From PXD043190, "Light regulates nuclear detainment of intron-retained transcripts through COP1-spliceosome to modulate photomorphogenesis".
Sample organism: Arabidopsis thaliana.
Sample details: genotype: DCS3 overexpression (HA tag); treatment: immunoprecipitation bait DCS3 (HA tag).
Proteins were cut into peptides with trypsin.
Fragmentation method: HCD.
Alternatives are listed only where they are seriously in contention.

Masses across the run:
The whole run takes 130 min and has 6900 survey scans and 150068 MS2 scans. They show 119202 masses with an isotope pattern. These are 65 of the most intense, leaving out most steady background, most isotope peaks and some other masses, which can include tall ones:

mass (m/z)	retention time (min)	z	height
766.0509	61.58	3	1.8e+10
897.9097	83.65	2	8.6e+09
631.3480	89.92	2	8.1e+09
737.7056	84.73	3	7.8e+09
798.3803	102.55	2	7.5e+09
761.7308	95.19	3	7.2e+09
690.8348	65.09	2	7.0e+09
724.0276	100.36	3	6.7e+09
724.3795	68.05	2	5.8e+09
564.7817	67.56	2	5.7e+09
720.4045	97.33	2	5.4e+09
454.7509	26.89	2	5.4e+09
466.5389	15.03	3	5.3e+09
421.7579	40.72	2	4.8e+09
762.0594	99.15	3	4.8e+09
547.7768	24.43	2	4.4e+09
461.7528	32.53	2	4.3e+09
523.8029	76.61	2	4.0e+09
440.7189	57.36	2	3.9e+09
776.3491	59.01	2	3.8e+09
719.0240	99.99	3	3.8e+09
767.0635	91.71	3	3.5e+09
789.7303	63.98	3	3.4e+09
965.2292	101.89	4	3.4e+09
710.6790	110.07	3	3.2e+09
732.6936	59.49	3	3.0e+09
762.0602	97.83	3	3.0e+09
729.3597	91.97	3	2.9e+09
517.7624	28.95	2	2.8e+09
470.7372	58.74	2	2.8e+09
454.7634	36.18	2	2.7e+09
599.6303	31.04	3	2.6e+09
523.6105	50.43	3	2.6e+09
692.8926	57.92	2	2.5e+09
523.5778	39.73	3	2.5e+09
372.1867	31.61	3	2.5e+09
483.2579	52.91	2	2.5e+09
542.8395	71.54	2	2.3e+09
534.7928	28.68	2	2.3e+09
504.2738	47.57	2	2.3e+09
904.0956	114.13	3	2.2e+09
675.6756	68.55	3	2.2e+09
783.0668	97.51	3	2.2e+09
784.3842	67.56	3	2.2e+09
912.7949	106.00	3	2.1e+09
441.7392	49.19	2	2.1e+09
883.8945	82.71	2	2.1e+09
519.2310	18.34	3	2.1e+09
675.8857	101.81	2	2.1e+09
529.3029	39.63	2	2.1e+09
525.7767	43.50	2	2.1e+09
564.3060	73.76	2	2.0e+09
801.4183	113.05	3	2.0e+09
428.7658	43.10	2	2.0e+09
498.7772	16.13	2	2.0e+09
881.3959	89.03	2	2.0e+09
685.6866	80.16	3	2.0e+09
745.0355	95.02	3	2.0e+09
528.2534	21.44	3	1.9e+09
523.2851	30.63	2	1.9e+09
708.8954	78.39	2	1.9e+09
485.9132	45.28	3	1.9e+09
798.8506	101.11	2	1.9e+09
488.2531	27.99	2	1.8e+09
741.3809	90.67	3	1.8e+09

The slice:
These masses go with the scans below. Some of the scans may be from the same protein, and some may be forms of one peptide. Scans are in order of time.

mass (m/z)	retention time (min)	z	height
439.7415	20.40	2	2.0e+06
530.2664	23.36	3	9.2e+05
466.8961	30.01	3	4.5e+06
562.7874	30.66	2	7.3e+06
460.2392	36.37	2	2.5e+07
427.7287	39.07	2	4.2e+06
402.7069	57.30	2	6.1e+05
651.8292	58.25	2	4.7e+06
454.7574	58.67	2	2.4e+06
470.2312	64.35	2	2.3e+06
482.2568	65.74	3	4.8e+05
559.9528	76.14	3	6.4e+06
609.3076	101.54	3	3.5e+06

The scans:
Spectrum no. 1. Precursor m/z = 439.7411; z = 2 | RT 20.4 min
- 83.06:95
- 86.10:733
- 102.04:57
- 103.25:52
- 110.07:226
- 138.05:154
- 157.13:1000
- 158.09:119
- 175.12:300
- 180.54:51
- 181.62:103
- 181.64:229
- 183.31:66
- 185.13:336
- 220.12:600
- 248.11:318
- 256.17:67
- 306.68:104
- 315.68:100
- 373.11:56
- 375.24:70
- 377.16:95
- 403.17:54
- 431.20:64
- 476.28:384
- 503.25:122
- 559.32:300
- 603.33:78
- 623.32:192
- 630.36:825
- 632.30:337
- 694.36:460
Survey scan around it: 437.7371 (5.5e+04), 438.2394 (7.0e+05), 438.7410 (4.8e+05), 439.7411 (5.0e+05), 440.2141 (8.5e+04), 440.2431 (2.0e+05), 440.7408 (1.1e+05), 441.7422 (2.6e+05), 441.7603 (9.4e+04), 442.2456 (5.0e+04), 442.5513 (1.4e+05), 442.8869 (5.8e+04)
Best hit: ALAM[Oxidation]TTVR
Certainty: strong, 90%
Protein: Isopentenyl-diphosphate delta-isomerase (MDF20.5, Q9FM77)
Marked peaks: 86.10: imm(L/I) | 157.13: a2 | 158.09: y1-NH3 | 175.12: y1 | 185.13: b2 | 256.17: b3 | 375.24: y3 | 476.28: y4 | 559.32: y5-CH4SO | 623.32: y5 | 630.36: y6-CH4SO | 694.36: y6

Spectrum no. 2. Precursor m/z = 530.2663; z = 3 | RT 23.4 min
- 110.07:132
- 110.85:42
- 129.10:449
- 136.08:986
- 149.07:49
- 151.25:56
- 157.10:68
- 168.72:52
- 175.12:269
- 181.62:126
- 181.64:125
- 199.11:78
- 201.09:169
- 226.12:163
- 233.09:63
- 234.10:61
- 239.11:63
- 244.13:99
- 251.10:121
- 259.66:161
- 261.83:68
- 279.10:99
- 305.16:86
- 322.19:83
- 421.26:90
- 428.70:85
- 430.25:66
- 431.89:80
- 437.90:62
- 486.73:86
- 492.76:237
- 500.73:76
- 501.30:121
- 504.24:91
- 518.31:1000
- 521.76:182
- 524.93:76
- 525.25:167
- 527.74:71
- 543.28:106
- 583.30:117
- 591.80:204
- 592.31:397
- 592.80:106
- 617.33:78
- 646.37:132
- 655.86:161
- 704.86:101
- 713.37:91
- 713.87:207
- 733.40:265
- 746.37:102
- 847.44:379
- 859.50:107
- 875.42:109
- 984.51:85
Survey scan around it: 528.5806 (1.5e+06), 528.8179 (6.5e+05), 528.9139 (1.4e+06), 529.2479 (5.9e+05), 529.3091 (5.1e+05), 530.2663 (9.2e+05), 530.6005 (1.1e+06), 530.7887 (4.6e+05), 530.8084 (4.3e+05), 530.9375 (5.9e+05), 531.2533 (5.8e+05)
Best hit: YDKPTHNSQPVFR
Certainty: very strong, 99%
Protein: mRNA guanylyltransferase (At3g09100, F4IYM6)
Marked peaks: 110.07: imm(H) | 136.08: imm(Y) | 175.12: y1 | 199.11: PT internal | 226.12: QP internal | 239.11: TH internal | 244.13: DK internal | 251.10: a2 | 259.66: y4++ | 279.10: b2 | 305.16: y2-NH3 | 322.19: y2 | 421.26: y3 | 428.70: b7++ | 492.76: y8++ | 504.24: b4 | 518.31: y4 | 543.28: y9++ | 591.80: y10++ | 646.37: y5 | 655.86: y11++ | 704.86: y12-NH3++ | 713.37: y12++ | 733.40: y6 | 847.44: y7 | 984.51: y8

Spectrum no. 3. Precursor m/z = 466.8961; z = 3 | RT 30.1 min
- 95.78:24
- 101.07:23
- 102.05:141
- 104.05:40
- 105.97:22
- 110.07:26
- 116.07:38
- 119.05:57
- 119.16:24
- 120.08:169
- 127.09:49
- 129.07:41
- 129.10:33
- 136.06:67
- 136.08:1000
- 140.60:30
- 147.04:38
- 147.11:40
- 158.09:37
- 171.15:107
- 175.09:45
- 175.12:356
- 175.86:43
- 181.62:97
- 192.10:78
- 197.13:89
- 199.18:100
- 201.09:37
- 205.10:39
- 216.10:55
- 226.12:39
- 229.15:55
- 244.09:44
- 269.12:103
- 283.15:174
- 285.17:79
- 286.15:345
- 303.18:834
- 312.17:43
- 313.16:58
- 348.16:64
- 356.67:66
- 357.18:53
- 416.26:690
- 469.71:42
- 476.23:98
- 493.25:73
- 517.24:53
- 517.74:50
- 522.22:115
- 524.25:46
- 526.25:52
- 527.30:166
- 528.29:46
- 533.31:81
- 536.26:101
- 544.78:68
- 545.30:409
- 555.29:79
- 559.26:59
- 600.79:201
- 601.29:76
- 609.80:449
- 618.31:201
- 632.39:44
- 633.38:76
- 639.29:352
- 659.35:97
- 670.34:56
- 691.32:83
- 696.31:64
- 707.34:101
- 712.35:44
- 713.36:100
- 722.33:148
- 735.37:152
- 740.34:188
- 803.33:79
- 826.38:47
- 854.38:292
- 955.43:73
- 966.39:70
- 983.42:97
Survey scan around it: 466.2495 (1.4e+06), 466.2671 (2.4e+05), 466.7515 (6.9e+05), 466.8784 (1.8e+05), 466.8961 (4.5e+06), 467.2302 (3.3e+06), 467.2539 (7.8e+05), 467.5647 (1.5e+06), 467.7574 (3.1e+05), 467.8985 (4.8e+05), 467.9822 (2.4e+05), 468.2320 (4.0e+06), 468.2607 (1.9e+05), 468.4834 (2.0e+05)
Best hit: YFRGDTNELQR
Certainty: very strong, 99%
Protein: hypothetical protein (AT9943_LOCUS2847, A0A7G2DZ50)
Marked peaks: 101.07: imm(Q) | 102.05: imm(E) | 120.08: imm(F) | 136.08: imm(Y) | 158.09: y1-NH3 | 175.12: y1 | 216.10: TN internal | 244.09: NE internal | 283.15: a2 | 285.17: y2-H2O | 286.15: y2-NH3 | 303.18: y2 | 357.18: NEL internal | 416.26: y3 | 476.23: FRGD internal | 527.30: y4-H2O | 536.26: y9-NH3++ | 544.78: y9++ | 545.30: y4 | 609.80: y10-NH3++ | 618.31: y10++ | 639.29: b5 | 659.35: y5 | 740.34: b6 | 826.38: a7 | 854.38: b7 | 955.43: a8 | 966.39: b8-NH3 | 983.42: b8

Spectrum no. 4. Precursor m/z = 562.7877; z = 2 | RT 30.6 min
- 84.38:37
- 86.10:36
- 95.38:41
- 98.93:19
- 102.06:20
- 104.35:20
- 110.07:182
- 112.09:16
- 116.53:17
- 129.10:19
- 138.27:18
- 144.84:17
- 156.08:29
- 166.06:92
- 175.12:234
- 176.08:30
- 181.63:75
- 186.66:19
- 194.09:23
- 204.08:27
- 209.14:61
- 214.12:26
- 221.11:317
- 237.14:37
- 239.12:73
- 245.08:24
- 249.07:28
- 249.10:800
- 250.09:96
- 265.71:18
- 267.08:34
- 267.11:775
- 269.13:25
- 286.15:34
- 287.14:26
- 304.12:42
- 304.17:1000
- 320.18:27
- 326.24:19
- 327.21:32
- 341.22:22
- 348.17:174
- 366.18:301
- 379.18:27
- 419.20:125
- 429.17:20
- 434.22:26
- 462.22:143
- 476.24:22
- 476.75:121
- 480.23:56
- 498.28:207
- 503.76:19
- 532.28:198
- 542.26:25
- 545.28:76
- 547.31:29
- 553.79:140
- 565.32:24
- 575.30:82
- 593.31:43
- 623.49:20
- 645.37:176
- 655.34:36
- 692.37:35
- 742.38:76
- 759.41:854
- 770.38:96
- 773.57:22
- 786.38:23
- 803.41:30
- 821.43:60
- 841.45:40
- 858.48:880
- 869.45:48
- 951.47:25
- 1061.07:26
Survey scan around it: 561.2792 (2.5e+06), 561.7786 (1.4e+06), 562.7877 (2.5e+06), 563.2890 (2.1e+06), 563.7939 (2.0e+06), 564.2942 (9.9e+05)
Best hit: EHVNLIDER
Certainty: very strong, 99%
Protein: hypothetical protein (AN1_LOCUS8576, A0A5S9X0A3)
Marked peaks: 86.10: imm(L/I) | 102.06: a1 | 110.07: imm(H) | 112.09: imm(R-NH3) | 175.12: y1 | 209.14: HV-CO internal | 214.12: VN internal | 237.14: HV internal | 239.12: a2 | 245.08: DE internal | 249.10: b2-H2O | 267.11: b2 | 286.15: y2-H2O | 287.14: y2-NH3 | 304.17: y2 | 341.22: NLI internal | 348.17: b3-H2O | 366.18: b3 | 419.20: y3 | 462.22: b4-H2O | 480.23: b4 | 498.28: y8++ | 532.28: y4 | 553.79: precursor-H2O++ | 565.32: a5 | 575.30: b5-H2O | 593.31: b5 | 645.37: y5 | 742.38: y6-NH3 | 759.41: y6 | 821.43: b7 | 841.45: y7-NH3 | 858.48: y7

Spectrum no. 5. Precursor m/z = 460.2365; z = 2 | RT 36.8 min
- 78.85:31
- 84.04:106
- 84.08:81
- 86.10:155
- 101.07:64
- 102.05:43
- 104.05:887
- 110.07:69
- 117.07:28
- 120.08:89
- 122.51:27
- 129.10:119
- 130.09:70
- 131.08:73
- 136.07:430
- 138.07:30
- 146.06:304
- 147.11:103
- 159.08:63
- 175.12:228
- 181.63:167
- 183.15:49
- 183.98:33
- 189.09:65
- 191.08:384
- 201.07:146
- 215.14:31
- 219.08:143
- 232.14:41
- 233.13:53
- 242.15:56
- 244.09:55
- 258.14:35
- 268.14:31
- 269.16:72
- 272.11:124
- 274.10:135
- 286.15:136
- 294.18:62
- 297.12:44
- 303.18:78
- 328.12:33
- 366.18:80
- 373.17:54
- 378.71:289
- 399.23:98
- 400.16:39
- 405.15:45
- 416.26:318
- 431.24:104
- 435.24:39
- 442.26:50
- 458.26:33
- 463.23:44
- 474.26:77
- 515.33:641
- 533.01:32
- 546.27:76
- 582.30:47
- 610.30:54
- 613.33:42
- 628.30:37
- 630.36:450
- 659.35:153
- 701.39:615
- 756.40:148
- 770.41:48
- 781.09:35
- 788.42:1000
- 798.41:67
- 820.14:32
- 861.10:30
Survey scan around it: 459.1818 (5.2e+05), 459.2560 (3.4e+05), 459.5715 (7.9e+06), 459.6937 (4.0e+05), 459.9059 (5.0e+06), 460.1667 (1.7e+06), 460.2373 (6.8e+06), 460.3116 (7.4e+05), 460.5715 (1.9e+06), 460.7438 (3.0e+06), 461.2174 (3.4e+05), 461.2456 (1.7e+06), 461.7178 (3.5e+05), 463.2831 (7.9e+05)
Best hit: MSADVLQR
Certainty: very strong, 99%
Protein: Isopentenyl-diphosphate delta-isomerase (MDF20.5, Q9FM77)
Marked peaks: 84.04: imm(Q-NH3) | 86.10: imm(L/I) | 101.07: imm(Q) | 104.05: imm(M) | 131.08: SA-CO internal | 159.08: SA internal | 175.12: y1 | 191.08: a2 | 201.07: b2-H2O | 219.08: b2 | 242.15: LQ internal | 272.11: b3-H2O | 274.10: SAD internal | 286.15: y2-NH3 | 303.18: y2 | 373.17: SADV internal | 399.23: y3-NH3 | 416.26: y3 | 515.33: y4 | 613.33: y5-NH3 | 630.36: y5 | 701.39: y6 | 770.41: y7-H2O | 788.42: y7

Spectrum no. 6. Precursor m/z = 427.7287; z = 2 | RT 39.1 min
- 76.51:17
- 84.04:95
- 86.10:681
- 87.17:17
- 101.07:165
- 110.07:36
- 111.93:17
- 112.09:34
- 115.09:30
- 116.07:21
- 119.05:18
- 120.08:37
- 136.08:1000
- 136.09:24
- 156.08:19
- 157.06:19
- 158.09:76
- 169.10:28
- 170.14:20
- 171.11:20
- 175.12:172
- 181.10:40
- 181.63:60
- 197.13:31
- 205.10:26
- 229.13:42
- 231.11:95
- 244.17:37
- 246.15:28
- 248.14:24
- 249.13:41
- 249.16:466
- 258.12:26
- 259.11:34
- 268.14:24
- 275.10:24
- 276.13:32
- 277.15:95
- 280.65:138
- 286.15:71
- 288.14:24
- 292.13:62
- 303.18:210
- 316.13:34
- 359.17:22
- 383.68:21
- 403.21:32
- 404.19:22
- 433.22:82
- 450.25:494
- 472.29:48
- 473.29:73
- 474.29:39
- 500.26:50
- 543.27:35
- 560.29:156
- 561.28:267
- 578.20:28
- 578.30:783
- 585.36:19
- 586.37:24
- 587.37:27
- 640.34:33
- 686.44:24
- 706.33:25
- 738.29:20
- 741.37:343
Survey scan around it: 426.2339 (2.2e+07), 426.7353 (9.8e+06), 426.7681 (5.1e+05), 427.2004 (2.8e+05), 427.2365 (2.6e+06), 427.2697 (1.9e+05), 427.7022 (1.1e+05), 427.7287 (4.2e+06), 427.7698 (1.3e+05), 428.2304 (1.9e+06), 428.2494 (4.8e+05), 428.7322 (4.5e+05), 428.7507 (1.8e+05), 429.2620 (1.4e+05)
Best hit: LYQFGAR
Certainty: very strong, 99%
Protein: hypothetical protein (AT9943_LOCUS2847, A0A7G2DZ50)
Marked peaks: 84.04: imm(Q-NH3) | 86.10: imm(L/I) | 101.07: imm(Q) | 112.09: imm(R-NH3) | 120.08: imm(F) | 136.08: imm(Y) | 158.09: y1-NH3 | 175.12: y1 | 205.10: FG internal | 229.13: y2-NH3 | 246.15: y2 | 248.14: QF-CO internal | 249.16: a2 | 276.13: QF internal | 277.15: b2 | 286.15: y3-NH3 | 292.13: YQ internal | 303.18: y3 | 404.19: QFGA internal | 433.22: y4-NH3 | 450.25: y4 | 561.28: y5-NH3 | 578.30: y5 | 741.37: y6

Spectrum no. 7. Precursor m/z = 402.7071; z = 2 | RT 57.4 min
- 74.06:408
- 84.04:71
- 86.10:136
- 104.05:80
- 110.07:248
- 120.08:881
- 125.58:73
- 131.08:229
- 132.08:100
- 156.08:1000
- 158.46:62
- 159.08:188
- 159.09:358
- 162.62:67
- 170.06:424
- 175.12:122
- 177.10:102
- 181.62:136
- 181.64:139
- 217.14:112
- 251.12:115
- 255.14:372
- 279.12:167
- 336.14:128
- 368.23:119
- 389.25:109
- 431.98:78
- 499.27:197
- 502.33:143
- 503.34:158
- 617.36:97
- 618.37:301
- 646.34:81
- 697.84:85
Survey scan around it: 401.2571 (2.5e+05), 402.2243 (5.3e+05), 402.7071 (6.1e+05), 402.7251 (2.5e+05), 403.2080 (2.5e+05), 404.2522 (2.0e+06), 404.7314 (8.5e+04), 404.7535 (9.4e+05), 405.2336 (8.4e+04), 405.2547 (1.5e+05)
Best hit: TGFMIVH
Certainty: very strong, 99%
Protein: mRNA guanylyltransferase (At3g09100, F4IYM6)
Marked peaks: 74.06: a1 | 86.10: imm(L/I) | 104.05: imm(M) | 110.07: imm(H) | 120.08: imm(F) | 131.08: a2 | 156.08: y1 | 159.08: b2 | 251.12: FM-CO internal | 255.14: y2 | 279.12: FM internal | 336.14: GFM internal | 368.23: y3 | 499.27: y4 | 646.34: y5

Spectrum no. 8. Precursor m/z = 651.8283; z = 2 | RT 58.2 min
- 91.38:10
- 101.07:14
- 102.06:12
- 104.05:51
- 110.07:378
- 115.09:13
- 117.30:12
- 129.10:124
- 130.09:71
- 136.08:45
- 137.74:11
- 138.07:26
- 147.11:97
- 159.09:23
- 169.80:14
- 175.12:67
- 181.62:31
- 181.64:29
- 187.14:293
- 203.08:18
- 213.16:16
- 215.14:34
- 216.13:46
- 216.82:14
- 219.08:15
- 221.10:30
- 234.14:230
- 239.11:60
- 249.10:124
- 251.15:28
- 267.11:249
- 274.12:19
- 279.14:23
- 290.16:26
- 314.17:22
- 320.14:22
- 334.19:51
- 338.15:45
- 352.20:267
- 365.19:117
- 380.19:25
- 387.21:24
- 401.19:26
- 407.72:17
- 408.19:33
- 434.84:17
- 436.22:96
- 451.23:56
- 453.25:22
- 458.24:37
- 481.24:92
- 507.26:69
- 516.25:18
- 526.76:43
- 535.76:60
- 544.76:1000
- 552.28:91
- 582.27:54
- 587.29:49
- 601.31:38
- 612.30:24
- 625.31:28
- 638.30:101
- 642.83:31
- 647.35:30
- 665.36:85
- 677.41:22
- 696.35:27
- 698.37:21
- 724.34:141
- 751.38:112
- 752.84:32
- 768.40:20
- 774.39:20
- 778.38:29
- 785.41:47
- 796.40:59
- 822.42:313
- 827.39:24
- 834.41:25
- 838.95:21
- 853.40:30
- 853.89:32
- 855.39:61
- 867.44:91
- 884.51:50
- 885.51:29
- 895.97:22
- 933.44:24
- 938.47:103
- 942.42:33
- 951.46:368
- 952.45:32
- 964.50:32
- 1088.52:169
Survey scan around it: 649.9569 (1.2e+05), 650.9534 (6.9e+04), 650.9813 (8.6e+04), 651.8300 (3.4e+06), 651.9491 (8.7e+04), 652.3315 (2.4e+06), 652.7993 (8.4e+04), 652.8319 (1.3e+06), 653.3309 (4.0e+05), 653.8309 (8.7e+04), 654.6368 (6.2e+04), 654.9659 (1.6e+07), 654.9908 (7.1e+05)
Best hit: TIHEALMAAMSK
Certainty: very strong, 99%
Protein: hypothetical protein (AN1_LOCUS8576, A0A5S9X0A3)
Marked peaks: 102.06: imm(E) | 104.05: imm(M) | 110.07: imm(H) | 129.10: y1-H2O | 130.09: y1-NH3 | 147.11: y1 | 187.14: a2 | 203.08: MA internal | 215.14: b2 | 216.13: y2-H2O | 219.08: MS internal | 234.14: y2 | 239.11: HE-CO internal | 249.10: HE-H2O internal | 251.15: IH internal | 267.11: HE internal | 274.12: MAA internal | 320.14: HEA-H2O internal | 334.19: b3-H2O | 338.15: HEA internal | 352.20: b3 | 365.19: y3 | 380.19: IHE internal | 387.21: ALMA internal | 436.22: y4 | 451.23: IHEA internal | 453.25: a4 | 481.24: b4 | 507.26: y5 | 535.76: y10-H2O++ | 544.76: y10++ | 552.28: b5 | 601.31: y11++ | 638.30: y6 | 642.83: precursor-H2O++ | 647.35: b6-H2O | 665.36: b6 | 751.38: y7 | 768.40: a7 | 796.40: b7 | 822.42: y8 | 867.44: b8 | 938.47: b9 | 951.46: y9 | 1088.52: y10

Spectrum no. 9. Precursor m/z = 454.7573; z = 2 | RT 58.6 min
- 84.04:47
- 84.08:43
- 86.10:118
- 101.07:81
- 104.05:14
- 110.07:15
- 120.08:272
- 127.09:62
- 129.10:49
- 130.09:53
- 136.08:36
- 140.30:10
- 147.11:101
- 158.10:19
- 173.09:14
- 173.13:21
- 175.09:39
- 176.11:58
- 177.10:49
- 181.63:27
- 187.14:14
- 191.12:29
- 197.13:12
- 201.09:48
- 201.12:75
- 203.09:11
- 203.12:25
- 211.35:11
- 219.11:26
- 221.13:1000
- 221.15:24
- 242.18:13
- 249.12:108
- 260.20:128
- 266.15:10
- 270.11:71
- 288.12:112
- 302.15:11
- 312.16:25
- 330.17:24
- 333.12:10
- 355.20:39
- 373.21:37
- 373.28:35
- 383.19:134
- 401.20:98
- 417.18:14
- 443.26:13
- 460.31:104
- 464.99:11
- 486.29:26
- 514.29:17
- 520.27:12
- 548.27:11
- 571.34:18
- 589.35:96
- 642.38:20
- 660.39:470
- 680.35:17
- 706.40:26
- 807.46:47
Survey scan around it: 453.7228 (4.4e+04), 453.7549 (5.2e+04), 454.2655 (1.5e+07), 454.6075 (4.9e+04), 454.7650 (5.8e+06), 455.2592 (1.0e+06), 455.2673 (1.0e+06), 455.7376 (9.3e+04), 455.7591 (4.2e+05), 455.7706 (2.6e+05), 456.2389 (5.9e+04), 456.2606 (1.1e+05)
Best hit: TFAESLIK
Certainty: very strong, 99%
Protein: hypothetical protein (AT9943_LOCUS2847, A0A7G2DZ50)
Marked peaks: 84.04: imm(E-H2O) | 84.08: imm(K-NH3) | 86.10: imm(L/I) | 120.08: imm(F) | 129.10: y1-H2O | 130.09: y1-NH3 | 147.11: y1 | 173.09: AE-CO internal | 173.13: SL-CO internal | 191.12: FA-CO internal | 201.09: AE internal | 201.12: SL internal | 219.11: FA internal | 221.13: a2 | 242.18: y2-H2O | 249.12: b2 | 260.20: y2 | 270.11: AES-H2O internal | 288.12: AES internal | 302.15: b3-H2O | 312.16: ESL-H2O internal | 330.17: ESL internal | 373.28: y3 | 401.20: AESL internal | 460.31: y4 | 571.34: y5-H2O | 589.35: y5 | 642.38: y6-H2O | 660.39: y6 | 807.46: y7

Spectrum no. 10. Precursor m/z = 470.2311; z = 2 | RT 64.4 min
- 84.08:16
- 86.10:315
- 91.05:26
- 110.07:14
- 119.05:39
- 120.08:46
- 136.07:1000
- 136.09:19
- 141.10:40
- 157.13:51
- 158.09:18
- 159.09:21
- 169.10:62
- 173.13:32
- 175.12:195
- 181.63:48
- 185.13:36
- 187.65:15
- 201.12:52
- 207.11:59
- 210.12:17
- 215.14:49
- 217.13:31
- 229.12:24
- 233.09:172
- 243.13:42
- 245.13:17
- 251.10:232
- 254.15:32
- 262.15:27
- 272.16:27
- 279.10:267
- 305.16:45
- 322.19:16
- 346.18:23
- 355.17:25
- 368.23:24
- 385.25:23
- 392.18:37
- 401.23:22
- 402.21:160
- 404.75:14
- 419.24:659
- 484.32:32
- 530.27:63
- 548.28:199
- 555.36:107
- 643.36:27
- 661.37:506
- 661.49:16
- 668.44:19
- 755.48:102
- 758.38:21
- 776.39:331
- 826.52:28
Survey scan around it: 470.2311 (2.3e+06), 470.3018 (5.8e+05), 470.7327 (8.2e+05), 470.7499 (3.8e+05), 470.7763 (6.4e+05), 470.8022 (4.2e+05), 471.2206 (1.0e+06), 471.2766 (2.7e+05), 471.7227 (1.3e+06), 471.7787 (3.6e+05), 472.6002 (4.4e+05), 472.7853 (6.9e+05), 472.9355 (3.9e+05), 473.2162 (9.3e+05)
Best hit: YDLEPFR
Certainty: very strong, 99%
Protein: mRNA guanylyltransferase (At3g09100, F4IYM6)
Marked peaks: 86.10: imm(L/I) | 120.08: imm(F) | 136.07: imm(Y) | 158.09: y1-NH3 | 175.12: y1 | 201.12: DL-CO internal | 215.14: LE-CO internal | 217.13: PF-CO internal | 229.12: DL internal | 243.13: LE internal | 245.13: PF internal | 251.10: a2 | 279.10: b2 | 305.16: y2-NH3 | 322.19: y2 | 392.18: b3 | 401.23: y3-H2O | 402.21: y3-NH3 | 419.24: y3 | 530.27: y4-H2O | 548.28: y4 | 643.36: y5-H2O | 661.37: y5 | 758.38: y6-H2O | 776.39: y6

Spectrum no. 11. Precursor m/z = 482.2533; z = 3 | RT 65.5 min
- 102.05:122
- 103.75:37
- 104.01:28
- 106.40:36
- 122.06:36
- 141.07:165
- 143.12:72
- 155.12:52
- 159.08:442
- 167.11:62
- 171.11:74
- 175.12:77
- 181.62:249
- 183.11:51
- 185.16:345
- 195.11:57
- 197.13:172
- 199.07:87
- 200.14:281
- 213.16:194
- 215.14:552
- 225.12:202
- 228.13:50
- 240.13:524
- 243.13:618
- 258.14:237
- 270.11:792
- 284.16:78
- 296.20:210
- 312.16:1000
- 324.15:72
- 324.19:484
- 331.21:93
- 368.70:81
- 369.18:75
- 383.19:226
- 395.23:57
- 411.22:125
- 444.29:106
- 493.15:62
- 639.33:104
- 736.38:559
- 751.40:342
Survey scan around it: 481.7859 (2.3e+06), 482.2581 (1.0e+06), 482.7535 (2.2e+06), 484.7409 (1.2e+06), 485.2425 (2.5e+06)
Best hit: unknown

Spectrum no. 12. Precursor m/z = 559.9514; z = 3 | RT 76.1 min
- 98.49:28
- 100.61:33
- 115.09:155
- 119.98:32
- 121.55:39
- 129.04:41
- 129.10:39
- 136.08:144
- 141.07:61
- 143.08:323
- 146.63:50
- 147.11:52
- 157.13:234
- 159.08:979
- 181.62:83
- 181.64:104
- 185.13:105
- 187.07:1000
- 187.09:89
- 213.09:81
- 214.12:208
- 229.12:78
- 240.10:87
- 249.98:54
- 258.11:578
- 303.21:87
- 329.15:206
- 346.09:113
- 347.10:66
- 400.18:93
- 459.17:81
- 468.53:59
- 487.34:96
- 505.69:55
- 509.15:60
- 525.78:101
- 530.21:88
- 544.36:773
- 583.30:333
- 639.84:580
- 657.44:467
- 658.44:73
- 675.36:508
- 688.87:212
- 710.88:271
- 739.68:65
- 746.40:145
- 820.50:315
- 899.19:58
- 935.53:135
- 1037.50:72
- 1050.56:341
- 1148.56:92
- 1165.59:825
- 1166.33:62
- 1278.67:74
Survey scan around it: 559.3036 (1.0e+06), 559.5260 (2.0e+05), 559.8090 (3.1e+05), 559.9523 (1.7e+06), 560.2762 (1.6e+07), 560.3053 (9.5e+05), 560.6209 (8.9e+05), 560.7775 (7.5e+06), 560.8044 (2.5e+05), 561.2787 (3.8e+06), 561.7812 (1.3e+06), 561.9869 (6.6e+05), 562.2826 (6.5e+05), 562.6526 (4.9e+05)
Best hit: DAAAAIDDDYLGAIRK
Certainty: very strong, 99%
Protein: Isopentenyl-diphosphate delta-isomerase (MDF20.5, Q9FM77)
Marked peaks: 115.09: AA-CO internal | 129.10: y1-H2O | 136.08: imm(Y) | 143.08: AA internal | 147.11: y1 | 157.13: AI-CO internal | 159.08: a2 | 185.13: AI internal | 187.07: b2 | 214.12: AAA internal | 229.12: ID internal | 240.10: b3-H2O | 258.11: b3 | 303.21: y2 | 329.15: b4 | 346.09: DDD internal | 400.18: b5 | 459.17: IDDD internal | 487.34: y4 | 509.15: DDDY internal | 525.78: y9++ | 544.36: y5 | 583.30: y10++ | 639.84: y11++ | 657.44: y6 | 675.36: y12++ | 710.88: y13++ | 746.40: y14++ | 820.50: y7 | 935.53: y8 | 1050.56: y9 | 1148.56: y10-NH3 | 1165.59: y10 | 1278.67: y11

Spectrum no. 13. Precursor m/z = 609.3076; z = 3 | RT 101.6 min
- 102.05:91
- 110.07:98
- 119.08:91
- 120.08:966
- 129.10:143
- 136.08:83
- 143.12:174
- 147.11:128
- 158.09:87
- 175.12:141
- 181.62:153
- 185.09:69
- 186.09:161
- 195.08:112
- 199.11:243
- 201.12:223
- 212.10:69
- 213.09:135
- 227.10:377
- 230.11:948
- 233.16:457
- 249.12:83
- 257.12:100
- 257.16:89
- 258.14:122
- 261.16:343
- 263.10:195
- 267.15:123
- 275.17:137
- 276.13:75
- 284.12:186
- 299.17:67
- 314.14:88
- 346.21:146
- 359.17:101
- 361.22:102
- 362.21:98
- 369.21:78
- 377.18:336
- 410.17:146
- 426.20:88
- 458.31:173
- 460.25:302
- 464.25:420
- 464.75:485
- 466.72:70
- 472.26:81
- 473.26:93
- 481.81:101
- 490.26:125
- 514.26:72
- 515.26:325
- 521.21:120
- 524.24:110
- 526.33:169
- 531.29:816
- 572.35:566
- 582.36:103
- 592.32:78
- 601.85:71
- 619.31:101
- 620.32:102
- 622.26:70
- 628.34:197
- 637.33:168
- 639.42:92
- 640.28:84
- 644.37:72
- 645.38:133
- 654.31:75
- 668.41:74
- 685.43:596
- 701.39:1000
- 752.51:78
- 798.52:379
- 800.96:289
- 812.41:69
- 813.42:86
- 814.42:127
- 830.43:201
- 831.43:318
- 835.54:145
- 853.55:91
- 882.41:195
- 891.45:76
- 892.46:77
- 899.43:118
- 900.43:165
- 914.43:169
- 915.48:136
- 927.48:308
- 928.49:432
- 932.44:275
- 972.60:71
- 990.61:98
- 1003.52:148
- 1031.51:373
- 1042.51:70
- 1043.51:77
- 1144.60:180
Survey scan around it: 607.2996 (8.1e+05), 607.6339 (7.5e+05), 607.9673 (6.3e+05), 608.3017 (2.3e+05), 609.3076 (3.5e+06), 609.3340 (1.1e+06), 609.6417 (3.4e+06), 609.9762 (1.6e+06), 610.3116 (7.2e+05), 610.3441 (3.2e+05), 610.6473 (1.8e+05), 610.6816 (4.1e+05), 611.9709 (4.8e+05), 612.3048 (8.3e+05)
Best hit: IFTQFFDPEGIANAQK
Certainty: very strong, 99%
Protein: hypothetical protein (AT9943_LOCUS2847, A0A7G2DZ50)
Marked peaks: 102.05: imm(E) | 120.08: imm(F) | 129.10: y1-H2O | 147.11: y1 | 233.16: a2 | 257.12: ANA internal | 257.16: y2-H2O | 258.14: y2-NH3 | 261.16: b2 | 275.17: y2 | 284.12: PEG internal | 314.14: NAQ internal | 346.21: y3 | 359.17: FTQ-H2O internal | 362.21: b3 | 377.18: FTQ internal | 410.17: FFD internal | 460.25: y4 | 464.25: y9++ | 464.75: y9++ isotope | 472.26: b4-H2O | 490.26: b4 | 514.26: y5-NH3 | 531.29: y5 | 619.31: b5-H2O | 637.33: b5 | 644.37: y6 | 701.39: y7 | 812.41: y8-H2O | 830.43: y8 | 899.43: b7 | 927.48: y9 | 1042.51: y10 | 1043.51: y10 isotope

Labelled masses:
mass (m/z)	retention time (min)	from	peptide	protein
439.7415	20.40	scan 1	ALAM[Oxidation]TTVR	MDF20.5
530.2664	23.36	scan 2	YDKPTHNSQPVFR	mRNA guanylyltransferase (F4IYM6)
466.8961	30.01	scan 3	YFRGDTNELQR	hypothetical protein (A0A7G2DZ50)
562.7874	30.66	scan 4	EHVNLIDER	hypothetical protein (A0A5S9X0A3)
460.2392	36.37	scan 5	MSADVLQR	MDF20.5
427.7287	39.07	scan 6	LYQFGAR	hypothetical protein (A0A7G2DZ50)
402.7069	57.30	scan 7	TGFMIVH	mRNA guanylyltransferase (F4IYM6)
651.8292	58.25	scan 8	TIHEALMAAMSK	hypothetical protein (A0A5S9X0A3)
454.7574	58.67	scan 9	TFAESLIK	hypothetical protein (A0A7G2DZ50)
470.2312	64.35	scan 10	YDLEPFR	mRNA guanylyltransferase (F4IYM6)
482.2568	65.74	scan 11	unlabelled	-
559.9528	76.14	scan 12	DAAAAIDDDYLGAIRK	MDF20.5
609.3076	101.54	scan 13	IFTQFFDPEGIANAQK	hypothetical protein (A0A7G2DZ50)

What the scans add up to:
- Scans 1, 5 and 12: 3 peptides of Isopentenyl-diphosphate delta-isomerase (MDF20.5, Q9FM77). These scans cover residues 58-81 and 108-115 of its 329 residues.
- Scans 2, 7 and 10: 3 peptides of mRNA guanylyltransferase (At3g09100, F4IYM6). These scans cover residues 54-66, 211-217 and 490-496 of its 672 residues.
- Scans 3, 6, 9 and 13: 4 peptides of hypothetical protein (AT9943_LOCUS2847, A0A7G2DZ50). These scans cover residues 109-124, 260-270, 306-313 and 322-328 of its 481 residues.
- Scans 4 and 8: 2 peptides of hypothetical protein (AN1_LOCUS8576, A0A5S9X0A3). These scans cover residues 217-225 and 307-318 of its 333 residues.